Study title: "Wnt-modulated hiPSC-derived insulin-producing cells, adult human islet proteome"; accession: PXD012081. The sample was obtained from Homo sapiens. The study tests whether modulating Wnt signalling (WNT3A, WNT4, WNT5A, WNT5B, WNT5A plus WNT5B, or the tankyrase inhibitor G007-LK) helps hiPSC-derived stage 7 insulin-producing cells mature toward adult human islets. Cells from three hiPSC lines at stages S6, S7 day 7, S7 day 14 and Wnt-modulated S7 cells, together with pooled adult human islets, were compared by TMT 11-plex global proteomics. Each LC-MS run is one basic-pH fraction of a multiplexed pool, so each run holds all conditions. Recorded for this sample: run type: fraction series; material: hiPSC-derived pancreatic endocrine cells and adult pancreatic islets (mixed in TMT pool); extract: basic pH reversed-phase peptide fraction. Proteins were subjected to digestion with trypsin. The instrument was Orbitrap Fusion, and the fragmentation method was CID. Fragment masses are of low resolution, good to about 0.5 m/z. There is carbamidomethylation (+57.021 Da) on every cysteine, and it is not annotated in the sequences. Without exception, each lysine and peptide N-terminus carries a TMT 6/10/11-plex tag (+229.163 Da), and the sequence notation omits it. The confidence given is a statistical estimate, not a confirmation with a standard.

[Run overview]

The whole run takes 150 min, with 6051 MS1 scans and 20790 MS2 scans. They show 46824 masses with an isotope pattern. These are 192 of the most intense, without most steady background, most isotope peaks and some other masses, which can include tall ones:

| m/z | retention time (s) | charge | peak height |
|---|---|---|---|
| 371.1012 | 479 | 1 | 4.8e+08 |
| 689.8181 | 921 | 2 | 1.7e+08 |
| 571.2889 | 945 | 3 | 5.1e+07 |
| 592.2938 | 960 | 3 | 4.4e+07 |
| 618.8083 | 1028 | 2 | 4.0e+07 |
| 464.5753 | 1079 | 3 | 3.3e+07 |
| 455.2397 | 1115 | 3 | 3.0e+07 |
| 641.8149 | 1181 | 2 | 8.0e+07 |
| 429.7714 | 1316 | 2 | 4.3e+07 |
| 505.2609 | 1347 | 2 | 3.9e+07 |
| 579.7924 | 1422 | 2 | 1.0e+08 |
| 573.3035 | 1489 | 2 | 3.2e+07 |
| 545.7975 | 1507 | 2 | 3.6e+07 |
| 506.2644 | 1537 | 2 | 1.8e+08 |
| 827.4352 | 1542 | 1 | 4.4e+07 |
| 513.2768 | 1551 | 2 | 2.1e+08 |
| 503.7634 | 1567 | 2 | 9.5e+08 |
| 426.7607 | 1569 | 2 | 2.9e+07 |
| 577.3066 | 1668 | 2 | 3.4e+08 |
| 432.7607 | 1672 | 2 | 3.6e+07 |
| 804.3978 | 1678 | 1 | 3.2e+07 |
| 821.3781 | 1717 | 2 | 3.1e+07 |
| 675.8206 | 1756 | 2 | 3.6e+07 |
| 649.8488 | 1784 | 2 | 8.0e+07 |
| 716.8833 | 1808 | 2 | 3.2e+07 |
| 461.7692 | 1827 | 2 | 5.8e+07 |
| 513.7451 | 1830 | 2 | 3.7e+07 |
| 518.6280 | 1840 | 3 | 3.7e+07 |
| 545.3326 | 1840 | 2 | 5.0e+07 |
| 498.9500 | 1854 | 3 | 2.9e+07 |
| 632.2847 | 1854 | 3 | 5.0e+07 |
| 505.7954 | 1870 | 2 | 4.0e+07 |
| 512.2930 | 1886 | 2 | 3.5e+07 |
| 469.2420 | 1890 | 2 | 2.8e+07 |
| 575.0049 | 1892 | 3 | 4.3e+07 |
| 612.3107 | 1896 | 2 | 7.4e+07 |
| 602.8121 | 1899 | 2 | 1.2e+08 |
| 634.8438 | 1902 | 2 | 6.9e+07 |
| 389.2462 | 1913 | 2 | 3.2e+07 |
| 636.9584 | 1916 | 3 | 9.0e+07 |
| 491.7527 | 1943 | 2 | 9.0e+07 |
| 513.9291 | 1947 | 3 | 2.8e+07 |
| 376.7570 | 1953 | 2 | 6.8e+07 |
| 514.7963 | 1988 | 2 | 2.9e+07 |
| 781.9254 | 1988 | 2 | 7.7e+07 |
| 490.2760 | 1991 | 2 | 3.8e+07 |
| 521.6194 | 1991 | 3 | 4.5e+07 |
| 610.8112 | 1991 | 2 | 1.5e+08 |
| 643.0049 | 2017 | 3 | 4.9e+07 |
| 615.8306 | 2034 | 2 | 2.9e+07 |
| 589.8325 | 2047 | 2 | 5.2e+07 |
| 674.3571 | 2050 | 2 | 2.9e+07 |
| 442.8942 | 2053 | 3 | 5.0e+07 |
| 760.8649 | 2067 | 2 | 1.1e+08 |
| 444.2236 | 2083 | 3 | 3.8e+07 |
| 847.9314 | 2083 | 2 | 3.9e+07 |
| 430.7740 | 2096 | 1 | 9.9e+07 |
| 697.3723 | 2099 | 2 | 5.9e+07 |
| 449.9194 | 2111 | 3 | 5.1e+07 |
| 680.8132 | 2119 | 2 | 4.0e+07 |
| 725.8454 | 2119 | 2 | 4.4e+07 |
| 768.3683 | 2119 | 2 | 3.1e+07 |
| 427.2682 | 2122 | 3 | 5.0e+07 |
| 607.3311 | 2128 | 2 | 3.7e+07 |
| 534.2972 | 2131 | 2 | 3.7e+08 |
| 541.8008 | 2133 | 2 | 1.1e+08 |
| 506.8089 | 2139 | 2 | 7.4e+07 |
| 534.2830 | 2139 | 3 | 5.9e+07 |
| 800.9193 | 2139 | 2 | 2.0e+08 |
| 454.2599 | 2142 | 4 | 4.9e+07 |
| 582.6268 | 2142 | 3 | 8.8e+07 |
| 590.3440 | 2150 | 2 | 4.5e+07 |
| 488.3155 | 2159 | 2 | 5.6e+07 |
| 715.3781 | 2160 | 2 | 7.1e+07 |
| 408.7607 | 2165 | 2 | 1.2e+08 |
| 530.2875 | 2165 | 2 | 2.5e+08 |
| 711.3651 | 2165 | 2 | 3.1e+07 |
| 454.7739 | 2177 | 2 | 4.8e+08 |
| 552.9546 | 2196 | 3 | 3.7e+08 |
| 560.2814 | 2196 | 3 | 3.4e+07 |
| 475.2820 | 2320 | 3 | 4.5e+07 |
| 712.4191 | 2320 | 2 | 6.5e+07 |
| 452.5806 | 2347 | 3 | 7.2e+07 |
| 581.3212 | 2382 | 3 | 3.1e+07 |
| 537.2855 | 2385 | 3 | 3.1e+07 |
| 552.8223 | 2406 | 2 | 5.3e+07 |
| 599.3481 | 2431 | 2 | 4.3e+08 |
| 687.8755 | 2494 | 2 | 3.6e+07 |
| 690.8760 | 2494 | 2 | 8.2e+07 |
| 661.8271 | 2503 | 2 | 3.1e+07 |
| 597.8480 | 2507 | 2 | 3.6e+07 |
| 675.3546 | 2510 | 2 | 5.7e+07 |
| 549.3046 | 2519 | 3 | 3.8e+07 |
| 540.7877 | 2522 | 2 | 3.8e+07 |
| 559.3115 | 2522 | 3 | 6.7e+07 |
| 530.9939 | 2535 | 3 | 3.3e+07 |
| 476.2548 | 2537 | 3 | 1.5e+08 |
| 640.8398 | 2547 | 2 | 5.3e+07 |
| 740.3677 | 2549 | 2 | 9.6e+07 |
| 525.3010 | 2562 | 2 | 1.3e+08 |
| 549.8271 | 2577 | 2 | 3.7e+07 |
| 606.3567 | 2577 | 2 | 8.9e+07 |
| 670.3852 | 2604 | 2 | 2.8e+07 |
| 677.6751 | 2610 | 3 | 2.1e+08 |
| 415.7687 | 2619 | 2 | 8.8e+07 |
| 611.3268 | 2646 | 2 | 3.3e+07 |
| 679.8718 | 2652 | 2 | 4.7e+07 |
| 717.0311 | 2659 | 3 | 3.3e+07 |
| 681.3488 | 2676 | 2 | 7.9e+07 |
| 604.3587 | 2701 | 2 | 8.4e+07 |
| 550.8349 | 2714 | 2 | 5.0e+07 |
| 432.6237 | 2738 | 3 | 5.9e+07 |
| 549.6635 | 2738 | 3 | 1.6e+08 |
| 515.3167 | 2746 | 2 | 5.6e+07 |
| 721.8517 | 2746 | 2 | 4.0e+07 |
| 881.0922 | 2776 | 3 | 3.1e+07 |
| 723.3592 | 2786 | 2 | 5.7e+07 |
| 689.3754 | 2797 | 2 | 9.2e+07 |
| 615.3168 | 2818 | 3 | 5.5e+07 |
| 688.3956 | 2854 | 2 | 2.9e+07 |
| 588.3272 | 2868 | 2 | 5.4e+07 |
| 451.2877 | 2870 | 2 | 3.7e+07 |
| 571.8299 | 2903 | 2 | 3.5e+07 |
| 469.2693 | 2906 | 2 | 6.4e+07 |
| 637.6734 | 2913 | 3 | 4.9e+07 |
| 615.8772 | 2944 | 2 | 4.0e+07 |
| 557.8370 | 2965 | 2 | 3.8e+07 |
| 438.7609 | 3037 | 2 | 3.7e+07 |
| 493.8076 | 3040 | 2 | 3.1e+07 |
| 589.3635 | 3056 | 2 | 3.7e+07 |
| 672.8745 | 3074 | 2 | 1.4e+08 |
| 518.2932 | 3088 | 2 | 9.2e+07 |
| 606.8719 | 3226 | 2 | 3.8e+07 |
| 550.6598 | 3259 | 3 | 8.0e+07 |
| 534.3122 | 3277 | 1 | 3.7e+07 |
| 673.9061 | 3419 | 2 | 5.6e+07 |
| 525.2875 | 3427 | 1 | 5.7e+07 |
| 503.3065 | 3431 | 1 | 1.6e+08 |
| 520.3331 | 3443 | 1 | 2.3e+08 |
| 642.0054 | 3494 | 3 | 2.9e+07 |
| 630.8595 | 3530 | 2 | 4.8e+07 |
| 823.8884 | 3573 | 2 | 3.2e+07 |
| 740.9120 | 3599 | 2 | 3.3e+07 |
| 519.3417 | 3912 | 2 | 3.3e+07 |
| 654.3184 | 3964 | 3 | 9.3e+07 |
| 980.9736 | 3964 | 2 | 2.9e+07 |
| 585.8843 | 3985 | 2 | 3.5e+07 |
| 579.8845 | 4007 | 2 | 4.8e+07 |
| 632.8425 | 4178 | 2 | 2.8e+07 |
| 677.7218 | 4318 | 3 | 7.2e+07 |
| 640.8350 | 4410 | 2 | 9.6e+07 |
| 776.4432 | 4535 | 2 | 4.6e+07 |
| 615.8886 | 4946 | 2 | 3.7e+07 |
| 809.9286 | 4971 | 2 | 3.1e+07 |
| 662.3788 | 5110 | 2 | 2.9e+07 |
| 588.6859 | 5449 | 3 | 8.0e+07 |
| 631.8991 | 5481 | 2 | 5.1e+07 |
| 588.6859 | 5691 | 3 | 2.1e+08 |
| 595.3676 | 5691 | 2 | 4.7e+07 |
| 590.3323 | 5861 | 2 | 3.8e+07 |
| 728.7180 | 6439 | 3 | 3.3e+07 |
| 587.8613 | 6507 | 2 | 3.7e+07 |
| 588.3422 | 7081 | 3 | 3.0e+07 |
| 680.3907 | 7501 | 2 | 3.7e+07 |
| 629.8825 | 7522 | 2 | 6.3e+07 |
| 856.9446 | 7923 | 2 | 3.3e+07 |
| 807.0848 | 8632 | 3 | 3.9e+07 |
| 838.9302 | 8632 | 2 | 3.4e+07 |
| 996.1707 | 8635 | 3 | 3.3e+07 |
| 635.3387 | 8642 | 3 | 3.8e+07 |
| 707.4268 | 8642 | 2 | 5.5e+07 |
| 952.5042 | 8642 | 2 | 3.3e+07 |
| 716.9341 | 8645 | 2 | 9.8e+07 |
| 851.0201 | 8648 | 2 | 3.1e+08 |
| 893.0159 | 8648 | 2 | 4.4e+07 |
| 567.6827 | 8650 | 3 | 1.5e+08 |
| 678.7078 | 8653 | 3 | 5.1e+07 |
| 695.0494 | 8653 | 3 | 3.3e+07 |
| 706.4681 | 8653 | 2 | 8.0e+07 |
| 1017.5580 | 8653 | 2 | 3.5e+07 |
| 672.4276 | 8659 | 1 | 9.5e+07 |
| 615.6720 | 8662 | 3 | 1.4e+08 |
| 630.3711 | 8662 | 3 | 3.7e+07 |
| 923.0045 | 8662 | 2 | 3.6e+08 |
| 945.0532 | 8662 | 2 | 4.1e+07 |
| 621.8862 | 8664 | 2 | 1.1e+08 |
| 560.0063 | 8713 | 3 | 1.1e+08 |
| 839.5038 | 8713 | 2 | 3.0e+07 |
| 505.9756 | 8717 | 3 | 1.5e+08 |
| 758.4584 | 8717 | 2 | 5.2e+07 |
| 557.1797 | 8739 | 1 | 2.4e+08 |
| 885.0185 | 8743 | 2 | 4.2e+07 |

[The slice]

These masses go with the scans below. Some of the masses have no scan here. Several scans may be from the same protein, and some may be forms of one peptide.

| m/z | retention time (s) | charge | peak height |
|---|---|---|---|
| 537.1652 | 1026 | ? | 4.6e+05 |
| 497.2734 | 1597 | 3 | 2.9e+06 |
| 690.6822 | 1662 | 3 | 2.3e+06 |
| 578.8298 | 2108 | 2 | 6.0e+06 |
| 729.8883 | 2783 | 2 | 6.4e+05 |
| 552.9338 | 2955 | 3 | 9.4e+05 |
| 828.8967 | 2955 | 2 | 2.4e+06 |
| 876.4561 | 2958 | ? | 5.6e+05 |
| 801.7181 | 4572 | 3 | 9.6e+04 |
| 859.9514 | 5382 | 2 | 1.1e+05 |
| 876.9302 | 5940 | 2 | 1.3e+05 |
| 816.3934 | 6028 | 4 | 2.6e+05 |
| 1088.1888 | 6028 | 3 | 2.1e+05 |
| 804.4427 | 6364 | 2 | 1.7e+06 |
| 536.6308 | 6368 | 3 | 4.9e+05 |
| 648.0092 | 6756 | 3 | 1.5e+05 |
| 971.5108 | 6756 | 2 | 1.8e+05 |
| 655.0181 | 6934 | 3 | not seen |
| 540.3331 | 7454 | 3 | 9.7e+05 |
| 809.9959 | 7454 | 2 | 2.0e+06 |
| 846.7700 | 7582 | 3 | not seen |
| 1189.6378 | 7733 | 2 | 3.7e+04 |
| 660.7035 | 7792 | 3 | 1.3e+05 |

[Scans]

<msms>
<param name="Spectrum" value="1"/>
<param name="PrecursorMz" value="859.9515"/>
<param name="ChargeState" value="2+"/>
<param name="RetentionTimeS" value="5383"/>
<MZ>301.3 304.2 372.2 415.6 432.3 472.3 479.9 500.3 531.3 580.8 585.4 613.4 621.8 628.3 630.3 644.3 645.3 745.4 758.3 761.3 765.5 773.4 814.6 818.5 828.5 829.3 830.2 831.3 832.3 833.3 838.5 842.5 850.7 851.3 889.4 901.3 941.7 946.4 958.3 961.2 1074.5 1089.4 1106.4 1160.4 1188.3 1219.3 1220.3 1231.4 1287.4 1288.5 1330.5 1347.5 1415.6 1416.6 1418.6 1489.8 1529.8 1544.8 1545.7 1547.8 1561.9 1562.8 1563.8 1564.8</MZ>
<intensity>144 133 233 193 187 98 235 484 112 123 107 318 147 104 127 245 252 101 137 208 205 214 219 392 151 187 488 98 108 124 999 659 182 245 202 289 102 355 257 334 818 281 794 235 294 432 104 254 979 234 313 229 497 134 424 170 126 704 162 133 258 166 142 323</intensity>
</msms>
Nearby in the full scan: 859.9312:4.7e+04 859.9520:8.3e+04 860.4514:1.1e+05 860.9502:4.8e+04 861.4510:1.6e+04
Labelled peaks:
y6	630.3
y7	761.3
y8	818.5
y9	889.4
y10	946.4
y11	1106.4
y12	1219.3
y13	1347.5
y14	1418.6
b1	301.3
b2	372.2
b3	500.3
b4	613.4
b5	773.4
b6	830.2
b7	901.3
b8	958.3
b9	1089.4
b10	1160.4
b11	1231.4
b12	1330.5
b14	1544.8
a3	472.3
a4	585.4
a5	745.4
parent-18^2	850.7
b6 13C	831.3
y12 13C	1220.3
b14 13C	1545.7
Shortlist:
1. AAQLCGAGMAAVVDR (confidence 0.99)
From: Hexokinase-2 (HK2, P52789)

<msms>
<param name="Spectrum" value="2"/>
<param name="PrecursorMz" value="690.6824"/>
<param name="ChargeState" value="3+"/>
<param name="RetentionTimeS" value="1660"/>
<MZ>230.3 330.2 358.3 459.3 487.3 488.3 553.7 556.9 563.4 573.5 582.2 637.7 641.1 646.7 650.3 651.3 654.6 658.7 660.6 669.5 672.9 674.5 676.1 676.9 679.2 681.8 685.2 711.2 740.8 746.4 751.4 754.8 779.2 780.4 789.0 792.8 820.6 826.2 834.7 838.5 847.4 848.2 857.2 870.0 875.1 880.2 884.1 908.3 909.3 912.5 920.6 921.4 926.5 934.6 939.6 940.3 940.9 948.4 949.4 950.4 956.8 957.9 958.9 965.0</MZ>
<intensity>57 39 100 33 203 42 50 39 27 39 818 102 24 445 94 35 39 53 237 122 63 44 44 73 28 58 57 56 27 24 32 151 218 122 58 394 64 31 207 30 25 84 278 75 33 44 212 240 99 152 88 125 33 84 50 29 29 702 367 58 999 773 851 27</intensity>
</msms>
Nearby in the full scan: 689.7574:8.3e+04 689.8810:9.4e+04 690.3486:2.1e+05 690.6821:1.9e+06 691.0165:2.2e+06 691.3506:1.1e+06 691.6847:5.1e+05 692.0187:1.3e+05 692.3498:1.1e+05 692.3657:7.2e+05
Labelled peaks:
y4	563.4
y8^2	582.2
y9^2	646.7
y11^2	792.8
y12^2	857.2
b1	358.3
b2	487.3
b3	650.3
b4	779.2
b5	908.3
b9^2	754.8
b10^2	834.7
b11^2	884.1
b12^2	948.4
a1	330.2
a2	459.3
b2 13C	488.3
b3 13C	651.3
b4 13C	780.4
b5 13C	909.3
Shortlist:
1. QEYEEGGKQCVER (confidence 0.99)
From: Actin-like protein 6B (ACTL6B, O94805) (or a close relative)

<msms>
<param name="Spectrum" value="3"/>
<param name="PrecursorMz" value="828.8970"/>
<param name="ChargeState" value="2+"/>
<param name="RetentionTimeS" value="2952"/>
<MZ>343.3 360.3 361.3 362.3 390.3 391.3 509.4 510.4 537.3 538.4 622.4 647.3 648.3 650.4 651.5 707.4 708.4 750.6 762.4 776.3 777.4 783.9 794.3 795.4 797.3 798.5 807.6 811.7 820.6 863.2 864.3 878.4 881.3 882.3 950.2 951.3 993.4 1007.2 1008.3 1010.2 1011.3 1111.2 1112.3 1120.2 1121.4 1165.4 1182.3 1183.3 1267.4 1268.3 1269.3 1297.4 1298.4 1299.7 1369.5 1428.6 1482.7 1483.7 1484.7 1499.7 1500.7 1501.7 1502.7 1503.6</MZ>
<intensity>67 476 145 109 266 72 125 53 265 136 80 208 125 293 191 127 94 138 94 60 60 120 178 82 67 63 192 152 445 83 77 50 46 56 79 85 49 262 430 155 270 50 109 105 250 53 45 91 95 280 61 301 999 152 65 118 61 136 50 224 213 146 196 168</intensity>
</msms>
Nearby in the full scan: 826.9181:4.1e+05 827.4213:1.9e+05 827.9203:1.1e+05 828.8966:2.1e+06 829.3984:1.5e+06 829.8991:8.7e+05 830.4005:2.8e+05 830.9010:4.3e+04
Labelled peaks:
y3	360.3
y6	647.3
y8	863.2
b1	390.3
b2	537.3
b3	650.4
b4	707.4
b5	794.3
b6	881.3
b10	1297.4
b12	1482.7
y3-17	343.3
b5-17	777.4
a2	509.4
a3	622.4
y3 13C	361.3
b1 13C	391.3
b5 13C	795.4
Shortlist:
1. CFLGSSETADANR (confidence 0.99)
From: Lipopolysaccharide-responsive and beige-like anchor protein (LRBA, P50851) (or a close relative)

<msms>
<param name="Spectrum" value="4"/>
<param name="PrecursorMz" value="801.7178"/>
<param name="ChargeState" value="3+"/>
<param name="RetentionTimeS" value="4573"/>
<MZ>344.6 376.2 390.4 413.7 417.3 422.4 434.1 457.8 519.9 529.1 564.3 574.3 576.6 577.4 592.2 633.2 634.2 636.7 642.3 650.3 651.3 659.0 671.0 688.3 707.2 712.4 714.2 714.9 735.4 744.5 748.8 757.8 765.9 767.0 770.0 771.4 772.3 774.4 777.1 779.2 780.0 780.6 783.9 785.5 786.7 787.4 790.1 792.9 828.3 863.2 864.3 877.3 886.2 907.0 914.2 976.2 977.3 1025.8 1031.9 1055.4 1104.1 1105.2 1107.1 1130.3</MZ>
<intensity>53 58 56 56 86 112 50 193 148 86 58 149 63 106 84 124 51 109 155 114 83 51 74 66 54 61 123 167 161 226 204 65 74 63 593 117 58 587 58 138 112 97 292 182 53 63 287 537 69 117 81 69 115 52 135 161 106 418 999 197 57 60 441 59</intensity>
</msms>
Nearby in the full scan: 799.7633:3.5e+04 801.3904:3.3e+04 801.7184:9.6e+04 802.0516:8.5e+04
Labelled peaks:
y3	417.3
y5	633.2
y7	863.2
y8	976.2
b4	642.3
b5	779.2
b8^2	519.9
b9^2	576.6
b10^2	650.3
b11^2	714.2
b13^2	828.3
b14^2	886.2
b3 or y4-17	529.1
y5 13C	634.2
y7 13C	864.3
y8 13C	977.3
Shortlist:
1. ANNLHSGDNFQLN[Deamidated]DSEIER (confidence 0.85)
2. something else (confidence 0.15)
From: Oxysterol-binding protein-related protein 8 (OSBPL8, Q9BZF1)

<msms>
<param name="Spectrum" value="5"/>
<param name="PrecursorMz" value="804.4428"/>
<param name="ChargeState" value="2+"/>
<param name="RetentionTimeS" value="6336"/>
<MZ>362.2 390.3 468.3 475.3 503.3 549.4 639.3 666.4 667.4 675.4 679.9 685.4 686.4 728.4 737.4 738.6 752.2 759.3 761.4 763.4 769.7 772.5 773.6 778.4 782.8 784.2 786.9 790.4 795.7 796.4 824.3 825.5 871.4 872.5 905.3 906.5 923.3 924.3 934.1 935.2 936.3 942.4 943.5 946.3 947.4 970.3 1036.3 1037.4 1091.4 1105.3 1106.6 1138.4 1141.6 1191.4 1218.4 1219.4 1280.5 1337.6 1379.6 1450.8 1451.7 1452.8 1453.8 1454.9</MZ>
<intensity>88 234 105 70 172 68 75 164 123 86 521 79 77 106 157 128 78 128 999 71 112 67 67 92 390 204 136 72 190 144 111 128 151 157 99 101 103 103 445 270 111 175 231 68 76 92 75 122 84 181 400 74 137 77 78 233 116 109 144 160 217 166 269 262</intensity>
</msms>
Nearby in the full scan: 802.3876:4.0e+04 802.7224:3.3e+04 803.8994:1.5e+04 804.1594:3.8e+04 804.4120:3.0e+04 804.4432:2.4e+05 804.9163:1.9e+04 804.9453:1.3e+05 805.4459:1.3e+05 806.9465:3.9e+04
Labelled peaks:
y6	685.4
y7	784.2
y8	871.4
y9	942.4
b1	390.3
b2	503.3
b3	666.4
b4	737.4
b5	824.3
b6	923.3
b7	1036.3
b6-18	905.3
a1	362.2
a2	475.3
a5	796.4
parent-18^2	795.7
Shortlist:
1. CLYASVLTAQPR (confidence 0.99)
From: Elongation factor 2 (EEF2, P13639)

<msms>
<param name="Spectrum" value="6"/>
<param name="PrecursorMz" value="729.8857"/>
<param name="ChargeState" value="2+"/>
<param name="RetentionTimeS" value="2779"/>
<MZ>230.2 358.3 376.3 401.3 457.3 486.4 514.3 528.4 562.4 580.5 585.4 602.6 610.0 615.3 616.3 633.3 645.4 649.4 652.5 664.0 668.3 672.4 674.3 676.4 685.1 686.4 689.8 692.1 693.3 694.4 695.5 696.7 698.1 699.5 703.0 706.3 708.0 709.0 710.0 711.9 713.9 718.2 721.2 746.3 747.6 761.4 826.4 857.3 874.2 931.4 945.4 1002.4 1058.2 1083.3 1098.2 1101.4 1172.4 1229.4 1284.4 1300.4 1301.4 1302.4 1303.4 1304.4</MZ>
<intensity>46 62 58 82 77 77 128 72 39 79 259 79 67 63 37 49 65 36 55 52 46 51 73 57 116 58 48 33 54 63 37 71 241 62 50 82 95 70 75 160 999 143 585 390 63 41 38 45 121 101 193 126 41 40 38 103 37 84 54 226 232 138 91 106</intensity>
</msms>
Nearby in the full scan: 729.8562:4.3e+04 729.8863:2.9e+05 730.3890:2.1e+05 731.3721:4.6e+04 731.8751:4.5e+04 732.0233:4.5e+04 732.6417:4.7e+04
Labelled peaks:
y6	649.4
y7	746.3
y8	874.2
y9	945.4
b2	401.3
b3	514.3
b4	585.4
a3	486.4
parent-18^2	721.2
Shortlist:
1. GNLAQPGGSSWR (confidence 0.99)
From: Zinc transporter ZIP11 (SLC39A11, Q8N1S5)

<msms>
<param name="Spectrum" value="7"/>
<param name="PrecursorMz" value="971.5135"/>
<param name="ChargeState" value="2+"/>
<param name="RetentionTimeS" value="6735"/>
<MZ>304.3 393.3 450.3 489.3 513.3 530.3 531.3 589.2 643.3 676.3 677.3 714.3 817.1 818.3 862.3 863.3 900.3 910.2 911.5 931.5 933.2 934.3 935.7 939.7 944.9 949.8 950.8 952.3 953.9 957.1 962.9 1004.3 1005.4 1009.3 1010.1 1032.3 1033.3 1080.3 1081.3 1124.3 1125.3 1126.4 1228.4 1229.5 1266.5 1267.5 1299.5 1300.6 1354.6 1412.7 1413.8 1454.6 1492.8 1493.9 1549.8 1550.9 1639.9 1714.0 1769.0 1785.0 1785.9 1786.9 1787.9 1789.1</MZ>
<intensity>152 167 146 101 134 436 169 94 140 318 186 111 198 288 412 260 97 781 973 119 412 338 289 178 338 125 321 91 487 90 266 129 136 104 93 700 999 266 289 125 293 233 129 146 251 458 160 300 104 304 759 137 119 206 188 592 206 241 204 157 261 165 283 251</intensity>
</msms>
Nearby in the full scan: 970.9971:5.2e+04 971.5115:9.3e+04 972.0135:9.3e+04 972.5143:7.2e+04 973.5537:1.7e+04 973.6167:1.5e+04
Labelled peaks:
y4	530.3
y5	643.3
y6	714.3
y8	910.2
y9	1009.3
y10	1080.3
y12	1266.5
y14	1492.8
y15	1549.8
b1	393.3
b2	450.3
b4	676.3
b6	862.3
b7	933.2
b8	1032.3
b10	1228.4
b11	1299.5
b12	1412.7
y4 13C	531.3
b6 13C	863.3
Shortlist:
1. YGPEGEAVPVAIPEER (confidence 0.99)
From: DNA polymerase subunit gamma-1 (POLG, P54098)

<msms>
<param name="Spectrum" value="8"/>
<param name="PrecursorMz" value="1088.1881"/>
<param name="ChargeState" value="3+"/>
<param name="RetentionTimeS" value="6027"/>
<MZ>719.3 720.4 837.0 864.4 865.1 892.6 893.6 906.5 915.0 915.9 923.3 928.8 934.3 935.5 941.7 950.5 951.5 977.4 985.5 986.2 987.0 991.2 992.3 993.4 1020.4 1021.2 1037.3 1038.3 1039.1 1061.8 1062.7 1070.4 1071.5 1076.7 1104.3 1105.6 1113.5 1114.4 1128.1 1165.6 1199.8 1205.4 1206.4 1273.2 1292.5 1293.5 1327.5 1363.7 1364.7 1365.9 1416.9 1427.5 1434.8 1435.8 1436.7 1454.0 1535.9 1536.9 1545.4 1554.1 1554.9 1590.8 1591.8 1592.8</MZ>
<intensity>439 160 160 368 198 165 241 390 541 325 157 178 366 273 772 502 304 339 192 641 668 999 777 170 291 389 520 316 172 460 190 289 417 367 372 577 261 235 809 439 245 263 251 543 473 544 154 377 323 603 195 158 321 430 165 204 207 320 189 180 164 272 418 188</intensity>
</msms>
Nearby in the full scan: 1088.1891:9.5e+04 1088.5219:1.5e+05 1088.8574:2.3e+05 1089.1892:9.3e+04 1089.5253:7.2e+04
Labelled peaks:
y5	719.3
y7	934.3
y8	991.2
y9	1104.3
y10	1205.4
y11	1292.5
y12	1363.7
y15^2	837.0
y19^2	1113.5
b7	1037.3
b10	1427.5
b12^2	864.4
b13^2	915.0
b14^2	950.5
b15^2	986.2
b16-18^2 or b7-17	1020.4
y5 13C	720.4
y7 13C	935.5
y8 13C	992.3
b7 13C	1038.3
y10 13C	1206.4
y12 13C	1364.7
Shortlist:
1. QGTFCVDCETYHTAASTLGSQGQTGK (confidence 0.99)
From: Mediator of RNA polymerase II transcription subunit 20 (MED20, Q9H944)

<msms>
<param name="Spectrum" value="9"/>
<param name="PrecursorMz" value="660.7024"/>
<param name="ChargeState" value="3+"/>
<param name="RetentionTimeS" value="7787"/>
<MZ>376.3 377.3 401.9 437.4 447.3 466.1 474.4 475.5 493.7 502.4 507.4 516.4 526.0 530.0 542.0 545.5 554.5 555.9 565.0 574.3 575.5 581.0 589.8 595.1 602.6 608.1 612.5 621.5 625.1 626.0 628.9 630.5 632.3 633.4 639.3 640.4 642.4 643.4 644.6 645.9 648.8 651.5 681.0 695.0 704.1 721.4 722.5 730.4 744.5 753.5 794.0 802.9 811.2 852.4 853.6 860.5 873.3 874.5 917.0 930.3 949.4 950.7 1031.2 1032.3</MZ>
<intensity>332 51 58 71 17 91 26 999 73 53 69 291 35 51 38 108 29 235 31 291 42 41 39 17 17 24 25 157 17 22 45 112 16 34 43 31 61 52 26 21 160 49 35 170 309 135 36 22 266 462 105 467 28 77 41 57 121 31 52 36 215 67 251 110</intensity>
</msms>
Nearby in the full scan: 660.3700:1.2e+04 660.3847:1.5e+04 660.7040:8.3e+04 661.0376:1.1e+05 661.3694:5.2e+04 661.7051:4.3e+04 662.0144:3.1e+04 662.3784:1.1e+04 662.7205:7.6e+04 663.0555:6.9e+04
Labelled peaks:
y1	376.3
y3	574.3
y4	721.4
y5	852.4
y6	949.4
y8^2	554.5
y9^2	589.8
y10^2	639.3
b6	873.3
b7	930.3
b7^2	466.1
b8	1031.2
b8^2	516.4
b11^2	704.1
b12^2	753.5
b13^2	802.9
y8-18^2	545.5
b9-18^2	555.9
b12-18^2	744.5
b13-18^2	794.0
y2 or y6^2	475.5
b10^2 or y10-18^2	630.5
b11-18^2 or y11-17^2	695.0
y1 13C	377.3
y3 13C	575.5
y4 13C	722.5
y5 13C	853.6
b6 13C	874.5
b8 13C	1032.3
Shortlist:
1. EESQVAGTPMFVVK (confidence 0.99)
From: Elongation factor 2 (EEF2, P13639)

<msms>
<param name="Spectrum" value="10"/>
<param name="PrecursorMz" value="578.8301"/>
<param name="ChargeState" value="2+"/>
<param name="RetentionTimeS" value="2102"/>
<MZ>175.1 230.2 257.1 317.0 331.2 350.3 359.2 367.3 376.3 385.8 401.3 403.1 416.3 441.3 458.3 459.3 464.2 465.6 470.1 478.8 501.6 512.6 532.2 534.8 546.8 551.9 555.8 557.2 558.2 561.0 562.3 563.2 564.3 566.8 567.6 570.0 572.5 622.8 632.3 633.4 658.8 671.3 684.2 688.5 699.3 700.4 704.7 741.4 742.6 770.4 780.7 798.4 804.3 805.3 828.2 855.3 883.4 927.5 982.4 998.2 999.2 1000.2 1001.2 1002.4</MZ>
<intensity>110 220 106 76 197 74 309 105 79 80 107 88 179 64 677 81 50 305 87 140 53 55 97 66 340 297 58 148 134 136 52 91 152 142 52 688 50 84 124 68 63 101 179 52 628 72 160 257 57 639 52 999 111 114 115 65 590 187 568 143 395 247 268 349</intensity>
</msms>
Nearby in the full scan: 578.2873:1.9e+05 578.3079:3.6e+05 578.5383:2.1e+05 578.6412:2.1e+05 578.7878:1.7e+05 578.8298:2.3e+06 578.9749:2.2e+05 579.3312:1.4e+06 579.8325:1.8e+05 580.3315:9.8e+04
Labelled peaks:
y1	175.1
y4	458.3
y7	741.4
y8	798.4
b1	359.2
b2	416.3
b5	699.3
b6	770.4
b7	883.4
b8	982.4
y2-17	257.1
y4-17	441.3
a1	331.2
a5	671.3
parent-18^2	570.0
y4 13C	459.3
b5 13C	700.4
Shortlist:
1. EGPGEAIVR (confidence 0.99)
From: Neural cell adhesion molecule L1 (L1CAM, P32004)

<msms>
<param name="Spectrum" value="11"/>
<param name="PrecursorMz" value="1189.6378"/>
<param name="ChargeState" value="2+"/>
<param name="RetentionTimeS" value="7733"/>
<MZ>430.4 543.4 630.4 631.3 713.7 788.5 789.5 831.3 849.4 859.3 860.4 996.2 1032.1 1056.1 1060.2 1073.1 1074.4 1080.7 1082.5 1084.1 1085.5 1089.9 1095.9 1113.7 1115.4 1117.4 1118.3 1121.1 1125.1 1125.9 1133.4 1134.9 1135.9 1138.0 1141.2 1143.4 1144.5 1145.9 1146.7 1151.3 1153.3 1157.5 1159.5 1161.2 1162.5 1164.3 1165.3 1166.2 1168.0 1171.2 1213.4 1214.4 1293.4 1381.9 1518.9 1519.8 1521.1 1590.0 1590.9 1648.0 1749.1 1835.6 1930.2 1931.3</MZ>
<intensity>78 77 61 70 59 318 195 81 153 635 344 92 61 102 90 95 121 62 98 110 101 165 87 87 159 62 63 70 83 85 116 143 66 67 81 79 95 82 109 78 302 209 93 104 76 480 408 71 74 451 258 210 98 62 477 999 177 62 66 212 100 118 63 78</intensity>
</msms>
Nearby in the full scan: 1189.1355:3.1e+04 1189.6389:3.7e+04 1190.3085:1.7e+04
Labelled peaks:
y6	849.4
y7	996.2
y9	1164.3
y10	1293.4
y12	1518.9
b3	543.4
b4	630.4
b6	788.5
b7	859.3
b10	1213.4
b12	1381.9
a7 or y6-18	831.3
b6 13C	789.5
b7 13C	860.4
y9 13C	1165.3
b10 13C	1214.4
Shortlist:
1. LSLSTGAPQEPAFSGEEAK isolated at M+1 (confidence 0.99)
From: Lysine-specific demethylase 4B (KDM4B, O94953)

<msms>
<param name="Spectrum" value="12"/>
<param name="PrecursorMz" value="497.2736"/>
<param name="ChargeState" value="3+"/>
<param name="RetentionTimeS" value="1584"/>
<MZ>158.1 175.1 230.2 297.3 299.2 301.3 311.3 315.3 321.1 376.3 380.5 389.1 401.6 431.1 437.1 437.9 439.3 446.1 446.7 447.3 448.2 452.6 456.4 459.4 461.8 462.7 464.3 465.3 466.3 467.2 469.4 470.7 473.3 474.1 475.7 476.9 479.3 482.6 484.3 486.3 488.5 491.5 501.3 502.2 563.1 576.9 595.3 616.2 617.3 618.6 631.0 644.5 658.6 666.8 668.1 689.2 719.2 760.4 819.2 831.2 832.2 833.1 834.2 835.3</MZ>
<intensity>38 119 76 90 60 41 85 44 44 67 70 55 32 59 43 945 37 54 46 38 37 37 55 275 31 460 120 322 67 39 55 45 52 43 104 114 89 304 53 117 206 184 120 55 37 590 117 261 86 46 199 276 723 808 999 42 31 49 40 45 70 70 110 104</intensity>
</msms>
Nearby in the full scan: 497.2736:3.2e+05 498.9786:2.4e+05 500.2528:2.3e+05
Labelled peaks:
y1	175.1
y3	501.3
y4	616.2
y7^2	595.3
b1	301.3
b4^2	437.9
b6^2	576.9
b7^2	658.6
y1-17	158.1
y3-17	484.3
b5-18^2	486.3
parent-18^3	491.5
y3 13C	502.2
y4 13C	617.3
Shortlist:
1. ATKDDYYR (confidence 0.98)
From: Cystatin-SN (CST1, P01037)

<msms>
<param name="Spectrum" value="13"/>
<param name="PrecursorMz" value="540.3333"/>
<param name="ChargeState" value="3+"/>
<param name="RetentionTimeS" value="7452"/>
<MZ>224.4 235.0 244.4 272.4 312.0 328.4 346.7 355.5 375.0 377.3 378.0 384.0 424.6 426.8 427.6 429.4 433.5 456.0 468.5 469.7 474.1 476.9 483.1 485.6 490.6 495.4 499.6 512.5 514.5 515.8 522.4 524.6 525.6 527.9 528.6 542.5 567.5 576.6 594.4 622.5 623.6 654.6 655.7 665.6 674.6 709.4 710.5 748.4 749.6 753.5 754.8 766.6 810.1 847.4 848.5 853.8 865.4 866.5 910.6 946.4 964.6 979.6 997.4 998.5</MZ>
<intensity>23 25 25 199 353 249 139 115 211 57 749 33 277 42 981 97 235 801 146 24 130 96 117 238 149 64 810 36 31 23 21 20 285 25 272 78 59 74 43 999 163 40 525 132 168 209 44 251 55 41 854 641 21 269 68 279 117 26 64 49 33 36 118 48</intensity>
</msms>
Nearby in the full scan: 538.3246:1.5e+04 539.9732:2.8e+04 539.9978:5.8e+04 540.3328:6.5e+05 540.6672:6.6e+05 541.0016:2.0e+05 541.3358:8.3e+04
Labelled peaks:
y2	272.4
y4	468.5
y4^2	235.0
y5	525.6
y6	622.5
y6^2	312.0
y7^2	355.5
y8	766.6
y8^2	384.0
y9^2	433.5
y10^2	483.1
b2	429.4
b3	542.5
b4	655.7
b4^2	328.4
b5	754.8
b5^2	378.0
b6	853.8
b6^2	427.6
b7^2	456.0
b8^2	499.6
b10^2	576.6
b12^2	674.6
y8-18^2	375.0
y9-18^2	424.6
y10-18^2	474.1
b3-18	524.6
b8-18^2	490.6
b10-18^2	567.5
b12-18^2	665.6
a3	514.5
y6 13C	623.6
Shortlist:
1. AQLLVVGSPGPVPR (confidence 0.99)
From: Neural cell adhesion molecule L1 (L1CAM, P32004)

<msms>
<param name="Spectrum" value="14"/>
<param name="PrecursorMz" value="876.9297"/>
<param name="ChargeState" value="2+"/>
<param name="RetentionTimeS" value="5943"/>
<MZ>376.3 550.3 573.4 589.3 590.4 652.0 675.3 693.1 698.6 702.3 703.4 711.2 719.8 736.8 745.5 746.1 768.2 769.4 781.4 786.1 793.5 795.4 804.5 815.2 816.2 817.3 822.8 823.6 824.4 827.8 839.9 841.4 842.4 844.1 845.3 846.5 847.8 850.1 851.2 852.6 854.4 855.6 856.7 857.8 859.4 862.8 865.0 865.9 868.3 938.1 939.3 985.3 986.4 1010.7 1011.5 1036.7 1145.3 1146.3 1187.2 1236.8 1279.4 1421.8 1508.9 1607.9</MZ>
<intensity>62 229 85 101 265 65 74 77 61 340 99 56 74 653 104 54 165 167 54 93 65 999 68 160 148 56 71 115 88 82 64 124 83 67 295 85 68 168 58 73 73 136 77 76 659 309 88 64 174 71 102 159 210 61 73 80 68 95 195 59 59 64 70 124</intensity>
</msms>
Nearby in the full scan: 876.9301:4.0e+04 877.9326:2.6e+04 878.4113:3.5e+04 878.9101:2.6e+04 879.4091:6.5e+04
Labelled peaks:
y7	768.2
y9	938.1
b4	702.3
b5	815.2
b7	985.3
b8	1145.3
b6-18	854.4
b4 13C	703.4
Shortlist:
1. VDEEIGLCSSTSVQ (confidence 0.45)
2. something else (confidence 0.55)
From: Lipopolysaccharide-responsive and beige-like anchor protein (LRBA, P50851), if the peptide is right

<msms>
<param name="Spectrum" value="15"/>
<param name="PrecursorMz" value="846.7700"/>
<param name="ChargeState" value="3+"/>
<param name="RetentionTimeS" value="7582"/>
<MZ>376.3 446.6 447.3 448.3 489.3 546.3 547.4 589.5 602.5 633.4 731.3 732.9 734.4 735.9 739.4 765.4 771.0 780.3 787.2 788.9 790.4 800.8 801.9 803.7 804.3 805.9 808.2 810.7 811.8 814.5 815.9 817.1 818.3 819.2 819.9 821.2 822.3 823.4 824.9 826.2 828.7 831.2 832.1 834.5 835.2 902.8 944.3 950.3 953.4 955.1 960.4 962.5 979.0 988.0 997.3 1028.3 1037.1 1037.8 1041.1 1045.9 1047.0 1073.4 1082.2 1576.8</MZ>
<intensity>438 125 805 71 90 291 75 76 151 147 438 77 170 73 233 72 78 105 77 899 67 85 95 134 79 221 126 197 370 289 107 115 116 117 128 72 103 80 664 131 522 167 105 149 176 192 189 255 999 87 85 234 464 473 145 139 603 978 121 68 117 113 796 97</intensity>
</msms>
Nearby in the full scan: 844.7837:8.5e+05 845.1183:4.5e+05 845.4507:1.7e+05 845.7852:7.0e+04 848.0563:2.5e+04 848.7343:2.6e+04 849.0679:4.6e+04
Labelled peaks:
y1	376.3
y2	447.3
y3	546.3
y4	633.4
y5	734.4
y7	962.5
b3	589.5
b6	950.3
b11^2	739.4
b12	1576.8
b12^2	788.9
b14^2	902.8
b15^2	953.4
b16^2	997.3
b17^2	1047.0
b18^2	1082.2
b5-18	818.3
b16-18^2	988.0
b17-18^2	1037.8
y2 13C	448.3
y3 13C	547.4
Shortlist:
1. IMDSCNPTSNQVLDTSVAK (confidence 0.99)
From: Retroelement silencing factor 1 (RESF1, Q9HCM1)

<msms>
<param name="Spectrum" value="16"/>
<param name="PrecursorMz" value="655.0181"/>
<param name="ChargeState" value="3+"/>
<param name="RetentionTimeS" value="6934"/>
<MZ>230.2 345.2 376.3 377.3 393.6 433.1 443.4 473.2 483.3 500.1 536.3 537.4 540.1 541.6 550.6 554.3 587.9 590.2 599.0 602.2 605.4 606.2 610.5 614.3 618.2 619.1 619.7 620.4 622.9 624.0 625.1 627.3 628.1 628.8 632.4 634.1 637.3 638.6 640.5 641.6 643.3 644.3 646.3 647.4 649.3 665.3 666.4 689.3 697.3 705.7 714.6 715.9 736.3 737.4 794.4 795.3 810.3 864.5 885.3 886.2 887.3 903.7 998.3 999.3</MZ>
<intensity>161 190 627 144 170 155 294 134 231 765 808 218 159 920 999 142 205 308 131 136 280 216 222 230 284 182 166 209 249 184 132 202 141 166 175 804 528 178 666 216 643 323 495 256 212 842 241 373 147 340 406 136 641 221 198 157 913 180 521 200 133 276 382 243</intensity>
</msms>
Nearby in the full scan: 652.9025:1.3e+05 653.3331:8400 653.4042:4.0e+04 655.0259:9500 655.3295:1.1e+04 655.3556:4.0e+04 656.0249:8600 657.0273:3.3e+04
Labelled peaks:
y1	376.3
y2	536.3
y3	665.3
y4	736.3
y5	864.5
y6^2	483.3
y7^2	540.1
b3	618.2
b4	689.3
b6	885.3
b6^2	443.4
b7^2	500.1
b8^2	550.6
b9^2	614.3
b11^2	714.6
b12^2	794.4
a3	590.2
y1 13C	377.3
y2 13C	537.4
y3 13C	666.4
y4 13C	737.4
b6 13C	886.2
Shortlist:
1. CLDAPVLTQAECK (confidence 0.99)
From: Trypsin-3 (PRSS3, P35030)

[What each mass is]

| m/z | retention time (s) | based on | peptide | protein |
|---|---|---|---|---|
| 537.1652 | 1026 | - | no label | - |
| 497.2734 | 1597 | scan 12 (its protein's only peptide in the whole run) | ATKDDYYR | CST1 (rests on one peptide) |
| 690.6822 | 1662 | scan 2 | QEYEEGGKQCVER | ACTL6B (or a close relative) |
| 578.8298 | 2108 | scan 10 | EGPGEAIVR | L1CAM |
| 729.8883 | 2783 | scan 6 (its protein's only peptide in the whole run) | GNLAQPGGSSWR | SLC39A11 (rests on one peptide) |
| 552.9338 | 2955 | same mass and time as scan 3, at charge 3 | CFLGSSETADANR | LRBA (or a close relative) |
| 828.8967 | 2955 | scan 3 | CFLGSSETADANR | LRBA (or a close relative) |
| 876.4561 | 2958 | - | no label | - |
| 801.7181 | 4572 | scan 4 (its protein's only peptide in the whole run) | ANNLHSGDNFQLN[Deamidated]DSEIER | OSBPL8 (rests on one peptide) |
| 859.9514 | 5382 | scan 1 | AAQLCGAGMAAVVDR | HK2 |
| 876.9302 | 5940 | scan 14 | VDEEIGLCSSTSVQ (only a guess) | LRBA, if the peptide is right |
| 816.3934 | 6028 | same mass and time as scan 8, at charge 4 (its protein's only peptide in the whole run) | QGTFCVDCETYHTAASTLGSQGQTGK | MED20 (rests on one peptide) |
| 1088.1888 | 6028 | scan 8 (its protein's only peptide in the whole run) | QGTFCVDCETYHTAASTLGSQGQTGK | MED20 (rests on one peptide) |
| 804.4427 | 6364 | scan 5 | CLYASVLTAQPR | EEF2 |
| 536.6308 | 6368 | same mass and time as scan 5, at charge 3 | CLYASVLTAQPR | EEF2 |
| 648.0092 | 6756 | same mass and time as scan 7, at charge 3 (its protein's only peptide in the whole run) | YGPEGEAVPVAIPEER | POLG (rests on one peptide) |
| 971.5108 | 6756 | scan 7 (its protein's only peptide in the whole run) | YGPEGEAVPVAIPEER | POLG (rests on one peptide) |
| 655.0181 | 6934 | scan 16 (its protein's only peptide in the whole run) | CLDAPVLTQAECK | PRSS3 (rests on one peptide) |
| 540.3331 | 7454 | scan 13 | AQLLVVGSPGPVPR | L1CAM |
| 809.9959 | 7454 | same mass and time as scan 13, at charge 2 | AQLLVVGSPGPVPR | L1CAM |
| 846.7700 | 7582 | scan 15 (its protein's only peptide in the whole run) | IMDSCNPTSNQVLDTSVAK | RESF1 (rests on one peptide) |
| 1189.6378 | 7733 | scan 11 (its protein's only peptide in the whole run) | LSLSTGAPQEPAFSGEEAK isolated at M+1 | KDM4B (rests on one peptide) |
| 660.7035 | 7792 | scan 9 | EESQVAGTPMFVVK | EEF2 |

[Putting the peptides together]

- Scans 5 and 9: 2 peptides of Elongation factor 2 (EEF2, P13639). These scans cover residues 728-739 and 772-785 of its 858 residues.
- Scans 10 and 13: 2 peptides of Neural cell adhesion molecule L1 (L1CAM, P32004). These scans cover residues 604-617 and 999-1007 of its 1257 residues.